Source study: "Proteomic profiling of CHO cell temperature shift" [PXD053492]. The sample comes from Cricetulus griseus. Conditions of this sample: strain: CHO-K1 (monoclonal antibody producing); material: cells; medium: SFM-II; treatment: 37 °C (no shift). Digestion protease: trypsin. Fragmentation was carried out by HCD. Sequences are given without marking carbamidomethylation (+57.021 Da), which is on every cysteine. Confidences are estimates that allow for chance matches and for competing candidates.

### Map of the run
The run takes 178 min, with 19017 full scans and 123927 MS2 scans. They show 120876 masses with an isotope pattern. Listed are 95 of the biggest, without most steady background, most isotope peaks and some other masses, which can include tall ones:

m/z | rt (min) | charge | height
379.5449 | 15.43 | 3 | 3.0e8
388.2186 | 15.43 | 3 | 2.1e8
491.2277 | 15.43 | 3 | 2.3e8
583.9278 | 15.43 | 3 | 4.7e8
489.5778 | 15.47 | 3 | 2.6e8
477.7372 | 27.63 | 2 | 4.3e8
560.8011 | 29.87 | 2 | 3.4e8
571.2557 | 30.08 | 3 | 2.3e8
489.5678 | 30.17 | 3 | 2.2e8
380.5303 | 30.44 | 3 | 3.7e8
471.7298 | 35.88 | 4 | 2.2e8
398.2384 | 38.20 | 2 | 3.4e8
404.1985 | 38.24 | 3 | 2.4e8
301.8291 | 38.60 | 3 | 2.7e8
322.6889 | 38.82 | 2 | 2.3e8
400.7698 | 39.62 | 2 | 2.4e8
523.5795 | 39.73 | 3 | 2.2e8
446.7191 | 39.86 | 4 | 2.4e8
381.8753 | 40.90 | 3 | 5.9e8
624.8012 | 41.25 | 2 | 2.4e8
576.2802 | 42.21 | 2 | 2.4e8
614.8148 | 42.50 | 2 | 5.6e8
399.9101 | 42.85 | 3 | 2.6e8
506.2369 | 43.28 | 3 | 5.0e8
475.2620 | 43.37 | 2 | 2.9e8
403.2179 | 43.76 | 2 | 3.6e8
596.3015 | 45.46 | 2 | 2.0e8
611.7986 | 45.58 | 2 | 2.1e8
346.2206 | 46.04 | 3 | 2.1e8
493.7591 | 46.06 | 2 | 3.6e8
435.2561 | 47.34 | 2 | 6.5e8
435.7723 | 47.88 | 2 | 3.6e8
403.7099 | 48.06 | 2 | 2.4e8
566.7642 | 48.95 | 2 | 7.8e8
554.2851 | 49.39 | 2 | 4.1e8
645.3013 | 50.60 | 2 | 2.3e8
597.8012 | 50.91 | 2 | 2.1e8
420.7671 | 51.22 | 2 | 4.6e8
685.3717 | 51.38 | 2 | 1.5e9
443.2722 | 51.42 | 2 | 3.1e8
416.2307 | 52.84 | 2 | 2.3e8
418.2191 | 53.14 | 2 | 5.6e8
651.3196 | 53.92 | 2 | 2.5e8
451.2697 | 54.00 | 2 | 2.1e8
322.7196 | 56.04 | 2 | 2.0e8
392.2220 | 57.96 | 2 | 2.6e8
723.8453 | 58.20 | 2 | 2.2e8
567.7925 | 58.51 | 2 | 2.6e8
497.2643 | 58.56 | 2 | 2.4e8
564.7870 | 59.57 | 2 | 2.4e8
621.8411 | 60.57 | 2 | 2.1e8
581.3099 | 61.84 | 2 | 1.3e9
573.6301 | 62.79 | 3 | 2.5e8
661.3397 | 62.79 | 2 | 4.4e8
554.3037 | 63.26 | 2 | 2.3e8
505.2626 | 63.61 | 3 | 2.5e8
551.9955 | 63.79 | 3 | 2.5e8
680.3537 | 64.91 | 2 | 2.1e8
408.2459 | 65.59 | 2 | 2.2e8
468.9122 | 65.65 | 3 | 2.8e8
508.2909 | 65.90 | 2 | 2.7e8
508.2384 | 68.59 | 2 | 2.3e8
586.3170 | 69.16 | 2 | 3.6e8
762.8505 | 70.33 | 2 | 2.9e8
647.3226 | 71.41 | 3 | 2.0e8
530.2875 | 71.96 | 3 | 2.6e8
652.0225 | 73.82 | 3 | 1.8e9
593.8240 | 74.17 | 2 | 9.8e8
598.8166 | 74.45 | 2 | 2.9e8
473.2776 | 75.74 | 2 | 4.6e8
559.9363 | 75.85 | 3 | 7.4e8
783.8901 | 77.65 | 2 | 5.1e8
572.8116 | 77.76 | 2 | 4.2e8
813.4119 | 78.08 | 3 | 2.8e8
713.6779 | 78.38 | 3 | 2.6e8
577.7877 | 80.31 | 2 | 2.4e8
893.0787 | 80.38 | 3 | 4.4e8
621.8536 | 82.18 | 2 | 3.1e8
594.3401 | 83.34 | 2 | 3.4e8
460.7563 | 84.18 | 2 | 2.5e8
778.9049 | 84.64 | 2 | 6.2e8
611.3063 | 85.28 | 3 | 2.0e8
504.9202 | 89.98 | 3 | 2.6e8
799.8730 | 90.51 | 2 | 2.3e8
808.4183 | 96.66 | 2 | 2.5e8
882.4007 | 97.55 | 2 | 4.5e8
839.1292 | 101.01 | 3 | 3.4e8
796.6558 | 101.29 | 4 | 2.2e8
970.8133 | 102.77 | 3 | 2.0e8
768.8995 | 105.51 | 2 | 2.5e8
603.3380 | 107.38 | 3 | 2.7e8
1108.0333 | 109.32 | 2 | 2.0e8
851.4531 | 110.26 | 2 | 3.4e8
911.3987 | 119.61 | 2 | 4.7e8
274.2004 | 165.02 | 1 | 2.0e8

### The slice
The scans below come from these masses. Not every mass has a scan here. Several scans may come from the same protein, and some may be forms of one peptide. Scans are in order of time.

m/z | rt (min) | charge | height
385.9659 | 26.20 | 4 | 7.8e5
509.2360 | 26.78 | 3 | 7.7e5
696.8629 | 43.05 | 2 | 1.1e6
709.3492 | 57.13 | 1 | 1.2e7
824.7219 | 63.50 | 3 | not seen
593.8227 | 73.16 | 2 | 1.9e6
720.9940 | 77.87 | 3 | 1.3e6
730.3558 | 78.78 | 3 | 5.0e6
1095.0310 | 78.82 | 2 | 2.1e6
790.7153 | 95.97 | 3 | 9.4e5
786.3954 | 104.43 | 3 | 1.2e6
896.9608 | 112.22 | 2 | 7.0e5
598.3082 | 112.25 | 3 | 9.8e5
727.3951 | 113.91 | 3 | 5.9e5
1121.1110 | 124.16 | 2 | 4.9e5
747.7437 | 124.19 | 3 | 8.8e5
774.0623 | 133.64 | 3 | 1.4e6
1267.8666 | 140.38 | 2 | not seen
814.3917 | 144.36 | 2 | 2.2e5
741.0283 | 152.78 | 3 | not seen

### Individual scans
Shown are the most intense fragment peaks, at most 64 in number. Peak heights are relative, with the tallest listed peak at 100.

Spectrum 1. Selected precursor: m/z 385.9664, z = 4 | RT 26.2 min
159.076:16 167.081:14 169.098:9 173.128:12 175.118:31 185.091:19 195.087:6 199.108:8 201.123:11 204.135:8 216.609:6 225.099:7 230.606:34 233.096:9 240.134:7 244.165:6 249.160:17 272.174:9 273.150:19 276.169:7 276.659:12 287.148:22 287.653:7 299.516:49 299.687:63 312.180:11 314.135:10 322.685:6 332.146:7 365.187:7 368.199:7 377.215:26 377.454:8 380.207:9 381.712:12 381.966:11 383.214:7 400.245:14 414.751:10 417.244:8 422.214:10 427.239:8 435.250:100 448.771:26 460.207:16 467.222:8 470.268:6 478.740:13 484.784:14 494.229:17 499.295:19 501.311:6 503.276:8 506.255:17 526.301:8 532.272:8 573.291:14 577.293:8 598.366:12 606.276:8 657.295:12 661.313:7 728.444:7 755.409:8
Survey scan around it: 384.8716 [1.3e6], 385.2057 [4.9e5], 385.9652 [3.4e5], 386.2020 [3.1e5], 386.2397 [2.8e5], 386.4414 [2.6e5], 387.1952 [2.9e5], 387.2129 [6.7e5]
Potential peptides:
1. HGHQLVPSASVRPR (high, 99%)
Protein: Alanine--tRNA ligase (AARS, A0A8C2LLN4)
Explained peaks: 175.118 y1, 195.087 b2, 230.606 b4^2+, 272.174 y2, 287.148 b5^2+, 314.135 b3-H2O, 332.146 b3, 381.712 precursor-NH3^4+, 381.966 precursor-NH3^4+ M+1, 435.250 y8^2+, 460.207 b4, 484.784 y9^2+, 573.291 b5, 755.409 y7-NH3

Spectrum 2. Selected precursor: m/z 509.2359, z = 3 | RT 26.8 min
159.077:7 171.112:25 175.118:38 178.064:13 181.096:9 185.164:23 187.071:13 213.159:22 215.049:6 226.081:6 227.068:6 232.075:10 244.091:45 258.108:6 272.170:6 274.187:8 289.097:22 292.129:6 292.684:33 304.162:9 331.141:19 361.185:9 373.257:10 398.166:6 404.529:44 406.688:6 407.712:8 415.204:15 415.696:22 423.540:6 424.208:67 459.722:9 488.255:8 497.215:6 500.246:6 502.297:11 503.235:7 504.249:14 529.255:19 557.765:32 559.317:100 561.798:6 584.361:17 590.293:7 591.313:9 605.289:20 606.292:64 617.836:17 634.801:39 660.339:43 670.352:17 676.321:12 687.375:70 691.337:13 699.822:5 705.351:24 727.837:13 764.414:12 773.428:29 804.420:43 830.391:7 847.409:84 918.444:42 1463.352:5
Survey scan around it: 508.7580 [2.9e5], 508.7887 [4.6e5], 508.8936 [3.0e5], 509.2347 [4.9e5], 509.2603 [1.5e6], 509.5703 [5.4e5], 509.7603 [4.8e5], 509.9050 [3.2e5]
Potential peptides:
1. AGEGPGGADDDGPVRR (high, 99%)
Protein: Protein phosphatase 1 regulatory subunit 14 (Ppp1r14b, A0A9J7JLI8)
Explained peaks: 175.118 y1, 226.081 internal-GEG-H2O, 244.091 internal-GEG, 258.108 b3, 292.684 y5^2+, 398.166 internal-PGGAD, 407.712 y7^2+, 423.540 y13^3+, 503.235 precursor-H2O^3+, 529.255 y10^2+, 557.765 y11^2+, 584.361 y5, 606.292 y12^2+, 634.801 y13^2+, 727.837 y15^2+

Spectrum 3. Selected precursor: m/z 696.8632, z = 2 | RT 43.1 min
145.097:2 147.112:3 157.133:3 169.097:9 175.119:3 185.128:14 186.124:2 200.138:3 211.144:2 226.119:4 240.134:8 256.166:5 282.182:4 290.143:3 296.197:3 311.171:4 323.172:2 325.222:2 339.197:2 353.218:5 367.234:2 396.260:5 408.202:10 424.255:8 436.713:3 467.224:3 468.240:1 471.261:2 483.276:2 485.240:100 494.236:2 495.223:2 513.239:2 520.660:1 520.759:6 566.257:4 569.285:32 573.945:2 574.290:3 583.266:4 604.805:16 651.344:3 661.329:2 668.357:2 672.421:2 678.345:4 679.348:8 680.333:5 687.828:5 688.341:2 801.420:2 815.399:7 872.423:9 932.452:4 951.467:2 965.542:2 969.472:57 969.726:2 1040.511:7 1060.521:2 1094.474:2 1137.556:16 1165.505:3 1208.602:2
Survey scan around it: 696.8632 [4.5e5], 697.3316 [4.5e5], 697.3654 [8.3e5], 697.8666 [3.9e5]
Potential peptides:
1. LAAPAPGPGSGSTGPR (high, 99%)
Protein: Protein phosphatase 1 regulatory subunit 14 (Ppp1r14b, A0A9J7JLI8)
Explained peaks: 157.133 a2, 169.097 internal-AP, 175.119 y1, 185.128 b2, 226.119 internal-APG, 240.134 internal-AAP, 256.166 b3, 311.171 internal-AAPA, 323.172 internal-PAPG, 325.222 a4, 353.218 b4, 396.260 a5, 408.202 y9^2+, 424.255 b5, 436.713 y10^2+, 485.240 y11^2+, 520.759 y12^2+, 569.285 y13^2+, 574.290 y6, 604.805 y14^2+, 661.329 y7, 801.420 b10-H2O, 815.399 y9, 872.423 y10, 951.467 y11-H2O, 969.472 y11, 1040.511 y12, 1137.556 y13, 1208.602 y14

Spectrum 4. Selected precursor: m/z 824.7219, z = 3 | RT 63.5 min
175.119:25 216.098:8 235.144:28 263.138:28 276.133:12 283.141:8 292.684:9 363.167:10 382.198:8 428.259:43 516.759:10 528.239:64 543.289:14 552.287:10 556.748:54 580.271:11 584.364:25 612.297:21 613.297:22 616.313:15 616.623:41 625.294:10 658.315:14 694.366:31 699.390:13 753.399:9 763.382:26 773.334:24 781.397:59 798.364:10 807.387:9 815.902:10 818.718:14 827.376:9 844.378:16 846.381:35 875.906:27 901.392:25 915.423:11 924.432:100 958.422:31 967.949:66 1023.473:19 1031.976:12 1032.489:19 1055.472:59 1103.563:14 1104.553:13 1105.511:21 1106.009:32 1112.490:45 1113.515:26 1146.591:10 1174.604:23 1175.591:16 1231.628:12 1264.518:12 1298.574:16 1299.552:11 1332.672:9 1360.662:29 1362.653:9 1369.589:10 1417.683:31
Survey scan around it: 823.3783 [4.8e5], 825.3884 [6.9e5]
Against scan 2, this peptide measures about 946.46 Da heavier. The peaks in common include that scan's y1, y5 and y5^2+.
Potential peptides:
1. VYFQSPPGAAGEGPGGADDDGPVRR (fairly high, 90%)
Protein: Protein phosphatase 1 regulatory subunit 14 (Ppp1r14b, A0A9J7JLI8)
Explained peaks: 175.119 y1, 235.144 a2, 263.138 b2, 283.141 internal-PGGA, 292.684 y5^2+, 363.167 internal-FQS, 584.364 y5, 625.294 b5, 699.390 y6, 818.718 precursor-H2O^3+, 827.376 y18^2+, 875.906 y19^2+, 915.423 y20-H2O^2+, 924.432 y20^2+, 967.949 y21^2+, 1023.473 y22-NH3^2+, 1031.976 y22^2+, 1105.511 y23^2+, 1106.009 y23^2+ M+1

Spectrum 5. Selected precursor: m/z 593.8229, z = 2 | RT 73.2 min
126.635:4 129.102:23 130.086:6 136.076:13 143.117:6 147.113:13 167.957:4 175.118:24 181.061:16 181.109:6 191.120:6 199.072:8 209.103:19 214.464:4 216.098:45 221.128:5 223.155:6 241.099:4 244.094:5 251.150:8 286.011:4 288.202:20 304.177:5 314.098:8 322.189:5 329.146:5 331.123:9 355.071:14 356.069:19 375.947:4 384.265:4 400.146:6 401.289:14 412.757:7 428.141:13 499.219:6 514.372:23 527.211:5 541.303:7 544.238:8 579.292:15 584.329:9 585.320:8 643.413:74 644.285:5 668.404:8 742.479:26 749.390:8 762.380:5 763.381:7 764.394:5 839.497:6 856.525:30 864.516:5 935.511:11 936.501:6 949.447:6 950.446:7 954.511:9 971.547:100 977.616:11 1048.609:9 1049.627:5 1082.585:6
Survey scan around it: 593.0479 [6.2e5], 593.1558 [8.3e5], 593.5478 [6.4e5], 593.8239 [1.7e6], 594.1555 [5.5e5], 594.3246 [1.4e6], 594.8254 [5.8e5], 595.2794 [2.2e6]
Potential peptides:
1. SQDNVELILR (high, 99%)
Protein: ARF GTPase-activating protein GIT2 isoform X11 (Git2, A0A9J7FYN1)
Explained peaks: 175.118 y1, 199.072 b2-NH3, 216.098 b2, 244.094 internal-QD, 288.202 y2, 314.098 b3-NH3, 329.146 internal-DNV, 331.123 b3, 384.265 y3-NH3, 401.289 y3, 428.141 b4-NH3, 514.372 y4, 527.211 b5-NH3, 541.303 y9-H2O^2+, 544.238 b5, 585.320 precursor-NH3^2+, 643.413 y5, 742.479 y6, 839.497 y7-NH3, 856.525 y7, 954.511 y8-NH3, 971.547 y8, 1082.585 y9-NH3

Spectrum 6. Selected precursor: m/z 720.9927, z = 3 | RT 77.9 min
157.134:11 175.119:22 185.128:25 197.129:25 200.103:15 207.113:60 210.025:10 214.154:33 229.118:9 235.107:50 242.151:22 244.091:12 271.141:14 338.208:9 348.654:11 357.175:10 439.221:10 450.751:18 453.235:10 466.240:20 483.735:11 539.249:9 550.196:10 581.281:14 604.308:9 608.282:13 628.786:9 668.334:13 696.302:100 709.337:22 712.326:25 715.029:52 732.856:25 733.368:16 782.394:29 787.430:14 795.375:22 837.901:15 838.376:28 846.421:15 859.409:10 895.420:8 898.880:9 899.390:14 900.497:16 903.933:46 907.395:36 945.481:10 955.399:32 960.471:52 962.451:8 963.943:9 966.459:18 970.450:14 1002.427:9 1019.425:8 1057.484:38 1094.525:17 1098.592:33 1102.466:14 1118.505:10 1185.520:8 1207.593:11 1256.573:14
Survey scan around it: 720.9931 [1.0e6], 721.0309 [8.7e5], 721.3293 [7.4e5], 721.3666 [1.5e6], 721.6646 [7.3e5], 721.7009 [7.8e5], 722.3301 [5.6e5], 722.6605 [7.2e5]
Potential peptides:
1. SFIPKEDQNFCVPCYEK (high, 99%)
Protein: Four and a half LIM domains 2 (Fhl2, G3H5P2)
Explained peaks: 207.113 a2, 235.107 b2, 348.654 y5^2+, 439.221 y3, 550.196 internal-PCYE, 696.302 y5, 712.326 internal-PKEDQN, 795.375 y6, 898.880 y14-NH3^2+, 907.395 y14^2+, 945.481 b8, 955.399 y7, 963.943 y15^2+, 1102.466 y8

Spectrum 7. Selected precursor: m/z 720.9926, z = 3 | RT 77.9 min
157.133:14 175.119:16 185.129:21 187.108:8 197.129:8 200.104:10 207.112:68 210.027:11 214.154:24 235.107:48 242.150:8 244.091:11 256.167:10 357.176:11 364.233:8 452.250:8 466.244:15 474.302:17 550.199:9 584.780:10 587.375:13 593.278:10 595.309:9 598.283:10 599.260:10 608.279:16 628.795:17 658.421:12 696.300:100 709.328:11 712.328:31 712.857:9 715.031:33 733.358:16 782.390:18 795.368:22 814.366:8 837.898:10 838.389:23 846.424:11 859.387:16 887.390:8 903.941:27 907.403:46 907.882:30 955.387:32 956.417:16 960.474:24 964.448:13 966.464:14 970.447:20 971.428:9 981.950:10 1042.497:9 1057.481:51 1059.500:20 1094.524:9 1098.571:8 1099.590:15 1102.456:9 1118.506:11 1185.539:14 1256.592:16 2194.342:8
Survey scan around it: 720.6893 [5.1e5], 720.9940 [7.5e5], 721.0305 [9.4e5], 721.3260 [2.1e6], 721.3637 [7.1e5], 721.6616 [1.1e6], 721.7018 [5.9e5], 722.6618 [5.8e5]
Same precursor as scan 6 and at about the same time. Shared peaks include scan 6's b2, y5, y6, y7, y8 and y14^2+.
Potential peptides:
1. SFIPKEDQNFCVPCYEK (fairly high, 90%)
Protein: Four and a half LIM domains 2 (Fhl2, G3H5P2)
Explained peaks: 207.112 a2, 235.107 b2, 550.199 internal-PCYE, 598.283 internal-PKEDQ, 599.260 y4, 696.300 y5, 712.328 internal-PKEDQN, 795.368 y6, 907.403 y14^2+, 955.387 y7, 1042.497 b9-NH3, 1059.500 b9, 1102.456 y8

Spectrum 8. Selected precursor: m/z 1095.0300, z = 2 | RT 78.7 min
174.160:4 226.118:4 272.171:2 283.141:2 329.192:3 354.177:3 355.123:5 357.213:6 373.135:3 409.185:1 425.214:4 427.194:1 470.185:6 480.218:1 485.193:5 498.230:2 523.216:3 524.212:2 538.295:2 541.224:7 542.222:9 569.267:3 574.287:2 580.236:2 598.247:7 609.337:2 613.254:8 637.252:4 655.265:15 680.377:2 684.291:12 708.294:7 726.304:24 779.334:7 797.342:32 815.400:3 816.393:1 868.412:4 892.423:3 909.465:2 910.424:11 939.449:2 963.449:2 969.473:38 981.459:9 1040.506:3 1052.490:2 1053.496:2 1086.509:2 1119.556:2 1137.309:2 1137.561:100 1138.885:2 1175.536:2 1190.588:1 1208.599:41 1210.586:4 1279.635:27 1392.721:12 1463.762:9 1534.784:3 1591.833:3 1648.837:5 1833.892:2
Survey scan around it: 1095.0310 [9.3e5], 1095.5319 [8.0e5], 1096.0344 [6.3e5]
Relative to scan 3, the neutral mass is about 796.33 Da heavier. Shared peaks include that scan's y6, y9, y11, y12, y13 and y14. Shifted by that mass: that scan's b2 to 981.459 (b12 here), b3 to 1052.490 (b13 here).
Potential peptides:
1. (+42.01)-ADSGPAGGAALAAPAPGPGSGSTGPR (high, 99%)
Protein: Protein phosphatase 1 regulatory subunit 14 (Ppp1r14b, A0A9J7JLI8)
Explained peaks: 226.118 internal-GPA, 272.171 y2, 283.141 internal-GPAG, 329.192 y3, 354.177 internal-PAGGA, 355.123 b4-H2O, 373.135 b4, 425.214 internal-PAGGAA, 470.185 b5, 523.216 b6-H2O, 541.224 b6, 574.287 y6, 580.236 b7-H2O, 598.247 b7, 637.252 b8-H2O, 655.265 b8, 708.294 b9-H2O, 726.304 b9, 779.334 b10-H2O, 797.342 b10, 815.400 y9, 892.423 b11-H2O, 910.424 b11, 963.449 b12-H2O, 969.473 y11, 981.459 b12, 1040.506 y12, 1052.490 b13, 1053.496 b13 M+1, 1086.509 precursor-NH3^2+, 1119.556 y13-H2O, 1137.561 y13, 1190.588 y14-H2O, 1208.599 y14, 1279.635 y15, 1392.721 y16, 1463.762 y17, 1534.784 y18, 1648.837 y20

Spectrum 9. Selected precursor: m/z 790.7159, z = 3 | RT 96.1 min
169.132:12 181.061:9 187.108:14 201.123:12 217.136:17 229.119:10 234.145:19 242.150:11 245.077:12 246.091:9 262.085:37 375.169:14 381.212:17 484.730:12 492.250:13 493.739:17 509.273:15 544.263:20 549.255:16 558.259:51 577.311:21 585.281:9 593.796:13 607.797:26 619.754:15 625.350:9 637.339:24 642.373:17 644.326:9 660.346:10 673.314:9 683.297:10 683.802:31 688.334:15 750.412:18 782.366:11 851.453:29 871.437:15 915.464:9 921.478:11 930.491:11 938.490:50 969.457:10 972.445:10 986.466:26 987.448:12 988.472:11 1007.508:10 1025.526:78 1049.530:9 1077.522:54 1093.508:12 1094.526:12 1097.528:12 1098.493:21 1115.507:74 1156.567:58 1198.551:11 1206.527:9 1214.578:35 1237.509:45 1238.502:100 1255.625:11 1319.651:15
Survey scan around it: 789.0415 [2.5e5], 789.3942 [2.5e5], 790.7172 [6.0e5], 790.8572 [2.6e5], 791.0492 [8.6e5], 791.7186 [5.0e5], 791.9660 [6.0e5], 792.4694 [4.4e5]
Potential peptides:
1. QRFPLGGDDEVMSSTLQQFSK (high, 99%)
Protein: DCC-interacting protein 13-alpha (Appl1, A0A8C2QIU3)
Explained peaks: 201.123 internal-EV-CO, 229.119 internal-EV, 234.145 y2, 242.150 internal-LQ, 245.077 internal-DE, 381.212 y3, 484.730 b9-H2O^2+, 492.250 y4-NH3, 493.739 b9^2+, 509.273 y4, 549.255 b10-H2O^2+, 558.259 b10^2+, 607.797 b11^2+, 625.350 b5-NH3, 637.339 y5, 642.373 b5, 673.314 b12^2+, 750.412 y6, 851.453 y7, 871.437 b8, 921.478 y8-NH3, 938.490 y8, 969.457 b9-NH3, 986.466 b9, 1007.508 y9-H2O, 1025.526 y9, 1098.493 b10-NH3, 1115.507 b10, 1156.567 y10, 1214.578 b11, 1255.625 y11

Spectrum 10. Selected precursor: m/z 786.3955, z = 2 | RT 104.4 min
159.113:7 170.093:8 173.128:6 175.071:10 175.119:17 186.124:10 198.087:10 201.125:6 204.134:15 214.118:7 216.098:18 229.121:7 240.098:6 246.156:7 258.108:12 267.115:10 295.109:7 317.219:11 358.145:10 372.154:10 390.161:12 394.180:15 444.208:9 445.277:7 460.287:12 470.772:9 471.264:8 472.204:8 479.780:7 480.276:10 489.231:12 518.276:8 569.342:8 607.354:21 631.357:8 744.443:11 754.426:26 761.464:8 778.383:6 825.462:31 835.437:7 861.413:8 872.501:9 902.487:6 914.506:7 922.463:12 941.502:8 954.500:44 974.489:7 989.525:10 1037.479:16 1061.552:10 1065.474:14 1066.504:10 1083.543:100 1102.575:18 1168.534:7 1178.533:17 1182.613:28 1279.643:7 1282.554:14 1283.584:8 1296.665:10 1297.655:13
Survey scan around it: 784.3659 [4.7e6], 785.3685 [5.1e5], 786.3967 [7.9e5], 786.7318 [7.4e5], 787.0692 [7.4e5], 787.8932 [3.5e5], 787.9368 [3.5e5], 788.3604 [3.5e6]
Potential peptides:
1. SSTNVEEAFFTLAR (fairly high, 90%)
Protein: small monomeric GTPase (Rab8b, G3H515)
Explained peaks: 175.071 b2, 175.119 y1, 186.124 internal-NV-CO, 198.087 internal-TN-H2O, 214.118 internal-NV, 216.098 internal-TN, 246.156 y2, 258.108 b3-H2O, 372.154 b4-H2O, 390.161 b4, 444.208 internal-TNVE, 460.287 y4, 472.204 b5-NH3, 489.231 b5, 607.354 y5, 754.426 y6, 825.462 y7, 954.500 y8, 1083.543 y9, 1182.613 y10, 1279.643 y11-NH3, 1296.665 y11

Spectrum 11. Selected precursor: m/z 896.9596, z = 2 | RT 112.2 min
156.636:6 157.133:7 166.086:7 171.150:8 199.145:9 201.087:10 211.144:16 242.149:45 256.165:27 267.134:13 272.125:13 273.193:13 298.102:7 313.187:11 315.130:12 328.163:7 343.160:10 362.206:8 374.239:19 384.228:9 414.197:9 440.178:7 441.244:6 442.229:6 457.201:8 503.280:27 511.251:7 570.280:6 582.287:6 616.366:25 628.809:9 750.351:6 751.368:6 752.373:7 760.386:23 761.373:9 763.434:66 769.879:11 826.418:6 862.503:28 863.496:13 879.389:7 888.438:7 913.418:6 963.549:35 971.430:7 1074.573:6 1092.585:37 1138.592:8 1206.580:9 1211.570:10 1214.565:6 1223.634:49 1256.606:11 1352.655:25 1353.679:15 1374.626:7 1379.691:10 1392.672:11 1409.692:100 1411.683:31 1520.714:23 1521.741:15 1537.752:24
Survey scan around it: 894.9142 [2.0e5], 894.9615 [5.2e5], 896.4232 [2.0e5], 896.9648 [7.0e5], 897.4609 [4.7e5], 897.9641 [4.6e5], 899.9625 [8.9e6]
Potential peptides:
1. AAIQGEMETVFLENLK (high, 99%)
Protein: Putative hydroxypyruvate isomerase (Hyi, A0A9J7F9V6)
Explained peaks: 242.149 internal-IQ, 256.165 b3, 313.187 internal-AIQ, 315.130 internal-QGE, 374.239 y3, 384.228 b4, 441.244 b5, 503.280 y4, 570.280 b6, 616.366 y5, 763.434 y6, 862.503 y7, 888.438 precursor-NH3^2+, 963.549 y8, 1074.573 y9-H2O, 1092.585 y9, 1223.634 y10, 1392.672 y12-NH3, 1409.692 y12, 1520.714 y13-NH3, 1537.752 y13

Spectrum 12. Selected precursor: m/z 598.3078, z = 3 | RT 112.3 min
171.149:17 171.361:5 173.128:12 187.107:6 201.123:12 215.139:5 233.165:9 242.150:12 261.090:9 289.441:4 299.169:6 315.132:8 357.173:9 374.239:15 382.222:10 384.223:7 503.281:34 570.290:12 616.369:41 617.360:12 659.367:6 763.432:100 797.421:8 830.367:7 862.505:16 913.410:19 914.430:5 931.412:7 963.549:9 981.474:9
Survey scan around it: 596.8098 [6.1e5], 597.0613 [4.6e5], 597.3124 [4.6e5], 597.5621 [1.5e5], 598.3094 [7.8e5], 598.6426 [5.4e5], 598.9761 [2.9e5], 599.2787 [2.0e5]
The same neutral mass as scan 11, in a different charge state and at about the same time. Recurring here: that scan's b4, b6, y3, y4, y5, y6, y7 and y8.
Potential peptides:
1. AAIQGEMETVFLENLK (high, 99%)
Protein: Putative hydroxypyruvate isomerase (Hyi, A0A9J7F9V6)
Explained peaks: 173.128 internal-TV-CO, 201.123 internal-TV, 242.150 internal-IQ, 261.090 internal-EM, 299.169 internal-IQG, 315.132 internal-QGE, 374.239 y3, 382.222 y6^2+, 384.223 b4, 503.281 y4, 570.290 b6, 616.369 y5, 763.432 y6, 830.367 b8, 862.505 y7, 913.410 b9-H2O, 931.412 b9, 963.549 y8

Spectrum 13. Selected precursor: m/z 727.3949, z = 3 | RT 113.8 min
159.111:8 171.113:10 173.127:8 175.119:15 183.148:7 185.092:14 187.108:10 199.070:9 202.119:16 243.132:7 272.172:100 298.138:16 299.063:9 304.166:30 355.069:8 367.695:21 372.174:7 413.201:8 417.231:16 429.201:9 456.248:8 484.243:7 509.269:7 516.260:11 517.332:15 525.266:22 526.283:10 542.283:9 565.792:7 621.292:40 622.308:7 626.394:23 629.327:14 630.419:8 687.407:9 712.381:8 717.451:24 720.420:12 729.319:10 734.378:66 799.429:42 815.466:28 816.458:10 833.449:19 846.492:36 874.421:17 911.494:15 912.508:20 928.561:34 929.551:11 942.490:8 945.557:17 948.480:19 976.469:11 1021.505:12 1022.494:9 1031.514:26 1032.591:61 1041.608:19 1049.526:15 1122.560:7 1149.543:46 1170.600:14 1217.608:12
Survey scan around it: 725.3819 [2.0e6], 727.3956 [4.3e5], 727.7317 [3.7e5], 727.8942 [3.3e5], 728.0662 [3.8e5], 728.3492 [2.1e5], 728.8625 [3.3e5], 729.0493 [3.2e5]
Potential peptides:
1. HSEGPLIVDTVSVESLSALVK (high, 99%)
Protein: Alanine--tRNA ligase (AARS, A0A8C2LLN4)
Explained peaks: 367.695 b7^2+, 417.231 b8^2+, 516.260 b10-H2O^2+, 517.332 y5, 525.266 b10^2+, 565.792 b11-H2O^2+, 621.292 b6, 630.419 y6, 717.451 y7, 734.378 b7, 833.449 b8, 846.492 y8, 945.557 y9, 948.480 b9, 1031.514 b10-H2O, 1032.591 y10, 1049.526 b10, 1217.608 b12-H2O

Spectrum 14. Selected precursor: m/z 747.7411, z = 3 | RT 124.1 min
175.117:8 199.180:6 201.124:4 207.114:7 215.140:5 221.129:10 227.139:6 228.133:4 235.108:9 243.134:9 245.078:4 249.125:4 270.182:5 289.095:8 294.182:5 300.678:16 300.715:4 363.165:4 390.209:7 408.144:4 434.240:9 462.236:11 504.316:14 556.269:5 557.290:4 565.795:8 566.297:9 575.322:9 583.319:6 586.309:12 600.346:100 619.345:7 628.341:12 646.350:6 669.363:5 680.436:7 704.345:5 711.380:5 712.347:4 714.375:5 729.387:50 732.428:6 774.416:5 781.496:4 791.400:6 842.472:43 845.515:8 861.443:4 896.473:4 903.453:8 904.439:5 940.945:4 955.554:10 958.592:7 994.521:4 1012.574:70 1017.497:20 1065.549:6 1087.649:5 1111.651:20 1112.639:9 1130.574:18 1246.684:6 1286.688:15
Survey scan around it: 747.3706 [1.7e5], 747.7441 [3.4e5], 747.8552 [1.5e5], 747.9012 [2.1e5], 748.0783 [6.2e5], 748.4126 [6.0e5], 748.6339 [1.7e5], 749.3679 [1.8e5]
Potential peptides:
1. YAAGVLAQENLVGLLEPINTR (high, 99%)
Protein: Putative hydroxypyruvate isomerase (Hyi, A0A9J7F9V6)
Explained peaks: 175.117 y1, 207.114 a2, 215.140 internal-LE-CO, 228.133 internal-NL, 235.108 b2, 243.134 internal-LE, 270.182 internal-GVL, 300.678 y5^2+, 363.165 b4, 390.209 y3, 434.240 a5, 462.236 b5, 575.322 b6, 583.319 y5-NH3, 600.346 y5, 628.341 b7-H2O, 646.350 b7, 711.380 y6-H2O, 729.387 y6, 774.416 b8, 842.472 y7, 903.453 b9, 955.554 y8, 1012.574 y9, 1017.497 b10, 1111.651 y10, 1130.574 b11, 1286.688 b13

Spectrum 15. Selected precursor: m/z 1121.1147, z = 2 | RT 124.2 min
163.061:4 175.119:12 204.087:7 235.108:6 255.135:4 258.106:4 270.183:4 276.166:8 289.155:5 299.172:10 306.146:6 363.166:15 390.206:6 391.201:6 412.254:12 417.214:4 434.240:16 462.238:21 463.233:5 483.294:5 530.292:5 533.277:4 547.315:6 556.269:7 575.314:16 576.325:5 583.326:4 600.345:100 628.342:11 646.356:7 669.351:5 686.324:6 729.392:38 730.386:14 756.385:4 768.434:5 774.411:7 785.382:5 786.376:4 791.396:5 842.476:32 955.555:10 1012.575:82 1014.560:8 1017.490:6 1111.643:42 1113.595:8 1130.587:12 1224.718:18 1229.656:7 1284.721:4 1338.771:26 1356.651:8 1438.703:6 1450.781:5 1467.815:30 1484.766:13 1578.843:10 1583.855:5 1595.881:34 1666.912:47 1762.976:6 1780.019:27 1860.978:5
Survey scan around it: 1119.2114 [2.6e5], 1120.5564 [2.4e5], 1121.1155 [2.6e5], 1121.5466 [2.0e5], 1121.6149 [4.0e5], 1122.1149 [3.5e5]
The same neutral mass as scan 14, in a different charge state and at about the same time. The peaks in common include scan 14's y1, y3, y5, y6, y7, y8, y9 and y10.
Potential peptides:
1. YAAGVLAQENLVGLLEPINTR (high, 99%)
Protein: Putative hydroxypyruvate isomerase (Hyi, A0A9J7F9V6)
Explained peaks: 175.119 y1, 235.108 b2, 270.183 internal-GVL, 276.166 y2, 299.172 internal-AAGV, 306.146 b3, 363.166 b4, 390.206 y3, 412.254 internal-VLAQ, 434.240 a5, 462.238 b5, 547.315 y10-H2O^2+, 575.314 b6, 583.326 y5-NH3, 600.345 y5, 628.342 b7-H2O, 646.356 b7, 729.392 y6, 774.411 b8, 842.476 y7, 955.555 y8, 1012.575 y9, 1017.490 b10, 1111.643 y10, 1130.587 b11, 1224.718 y11, 1229.656 b12, 1338.771 y12, 1450.781 y13-NH3, 1467.815 y13, 1578.843 y14-NH3, 1595.881 y14, 1666.912 y15, 1762.976 y16-NH3, 1780.019 y16

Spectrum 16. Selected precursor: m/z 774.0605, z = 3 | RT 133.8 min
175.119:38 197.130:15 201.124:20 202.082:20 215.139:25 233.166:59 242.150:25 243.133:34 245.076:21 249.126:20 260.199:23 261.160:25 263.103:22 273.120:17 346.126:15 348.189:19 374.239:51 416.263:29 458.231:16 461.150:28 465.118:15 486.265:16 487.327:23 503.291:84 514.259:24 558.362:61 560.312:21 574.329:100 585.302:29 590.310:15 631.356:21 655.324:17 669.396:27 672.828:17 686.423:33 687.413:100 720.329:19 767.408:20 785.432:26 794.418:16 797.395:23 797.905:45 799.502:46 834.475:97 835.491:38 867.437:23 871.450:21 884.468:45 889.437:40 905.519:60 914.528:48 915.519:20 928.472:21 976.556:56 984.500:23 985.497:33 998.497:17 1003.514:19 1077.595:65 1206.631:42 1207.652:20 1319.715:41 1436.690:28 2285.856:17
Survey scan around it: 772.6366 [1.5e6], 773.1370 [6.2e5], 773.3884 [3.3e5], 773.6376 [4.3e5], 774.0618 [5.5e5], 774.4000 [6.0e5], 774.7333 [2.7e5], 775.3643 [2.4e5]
Potential peptides:
1. NSAQIASLVSEDEAAFLASLQR (high, 99%)
Protein: Alanine--tRNA ligase (AARS, A0A8C2LLN4)
Explained peaks: 175.119 y1, 202.082 b2, 273.120 b3, 416.263 y3, 461.150 internal-SEDE, 486.265 y4-NH3, 503.291 y4, 514.259 b5, 574.329 y5, 585.302 b6, 669.396 y6-H2O, 687.413 y6, 767.408 b8-H2O, 834.475 y7, 884.468 b9, 905.519 y8, 976.556 y9, 1436.690 y13

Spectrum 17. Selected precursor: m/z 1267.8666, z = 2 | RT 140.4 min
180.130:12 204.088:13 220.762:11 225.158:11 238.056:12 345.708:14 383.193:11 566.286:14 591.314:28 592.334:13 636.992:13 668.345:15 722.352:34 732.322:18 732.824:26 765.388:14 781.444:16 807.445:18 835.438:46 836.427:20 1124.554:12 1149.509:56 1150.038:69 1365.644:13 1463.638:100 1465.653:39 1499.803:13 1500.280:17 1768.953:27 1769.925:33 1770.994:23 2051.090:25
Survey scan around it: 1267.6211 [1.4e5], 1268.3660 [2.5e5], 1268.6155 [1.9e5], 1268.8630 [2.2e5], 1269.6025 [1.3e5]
Potential peptides: no reliable match

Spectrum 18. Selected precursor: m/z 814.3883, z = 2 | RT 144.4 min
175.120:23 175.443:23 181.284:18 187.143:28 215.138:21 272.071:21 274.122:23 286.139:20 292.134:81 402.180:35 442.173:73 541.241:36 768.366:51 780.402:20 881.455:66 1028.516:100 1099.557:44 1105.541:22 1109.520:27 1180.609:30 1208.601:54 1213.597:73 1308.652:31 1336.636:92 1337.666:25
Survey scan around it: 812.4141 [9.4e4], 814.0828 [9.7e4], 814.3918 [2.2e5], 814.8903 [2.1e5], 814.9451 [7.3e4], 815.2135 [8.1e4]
Potential peptides: not identified

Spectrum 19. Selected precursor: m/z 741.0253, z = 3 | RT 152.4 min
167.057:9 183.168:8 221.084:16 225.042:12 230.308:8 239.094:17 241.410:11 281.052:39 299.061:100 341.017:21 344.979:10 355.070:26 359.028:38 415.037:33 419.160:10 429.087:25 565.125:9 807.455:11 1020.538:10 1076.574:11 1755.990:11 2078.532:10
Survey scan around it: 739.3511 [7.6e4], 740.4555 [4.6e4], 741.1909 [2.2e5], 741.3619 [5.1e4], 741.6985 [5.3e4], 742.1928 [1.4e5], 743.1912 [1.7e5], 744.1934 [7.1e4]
Potential peptides: none found

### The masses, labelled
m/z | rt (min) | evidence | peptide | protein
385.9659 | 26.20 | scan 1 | HGHQLVPSASVRPR | AARS
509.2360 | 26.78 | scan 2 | AGEGPGGADDDGPVRR | Ppp1r14b
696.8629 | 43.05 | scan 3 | LAAPAPGPGSGSTGPR | Ppp1r14b
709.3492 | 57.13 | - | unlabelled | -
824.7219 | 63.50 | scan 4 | VYFQSPPGAAGEGPGGADDDGPVRR | Ppp1r14b
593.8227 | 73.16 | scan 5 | SQDNVELILR | Git2
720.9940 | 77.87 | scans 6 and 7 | SFIPKEDQNFCVPCYEK | Fhl2
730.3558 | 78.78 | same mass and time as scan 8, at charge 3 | (+42.01)-ADSGPAGGAALAAPAPGPGSGSTGPR | Ppp1r14b
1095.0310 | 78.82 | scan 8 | (+42.01)-ADSGPAGGAALAAPAPGPGSGSTGPR | Ppp1r14b
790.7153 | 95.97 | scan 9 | QRFPLGGDDEVMSSTLQQFSK | Appl1
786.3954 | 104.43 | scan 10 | SSTNVEEAFFTLAR | Rab8b
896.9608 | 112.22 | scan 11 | AAIQGEMETVFLENLK | Hyi
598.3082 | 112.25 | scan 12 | AAIQGEMETVFLENLK | Hyi
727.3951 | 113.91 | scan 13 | HSEGPLIVDTVSVESLSALVK | AARS
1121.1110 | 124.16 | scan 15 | YAAGVLAQENLVGLLEPINTR | Hyi
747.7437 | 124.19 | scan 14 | YAAGVLAQENLVGLLEPINTR | Hyi
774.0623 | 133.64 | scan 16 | NSAQIASLVSEDEAAFLASLQR | AARS
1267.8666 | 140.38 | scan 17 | unlabelled | -
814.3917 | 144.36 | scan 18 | unlabelled | -
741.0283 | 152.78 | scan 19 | unlabelled | -

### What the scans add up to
- Scans 1, 13 and 16: 3 peptides of Alanine--tRNA ligase (AARS, A0A8C2LLN4). These scans cover residues 49-62, 388-409 and 873-893 of its 980 residues.
- Scans 2, 3, 4 and 8: 4 peptides of Protein phosphatase 1 regulatory subunit 14 (Ppp1r14b, A0A9J7JLI8). These scans cover residues 58-108 of its 203 residues.
- Scans 11, 12, 14 and 15: 2 peptides of Putative hydroxypyruvate isomerase (Hyi, A0A9J7F9V6). These scans cover residues 119-155 of its 277 residues.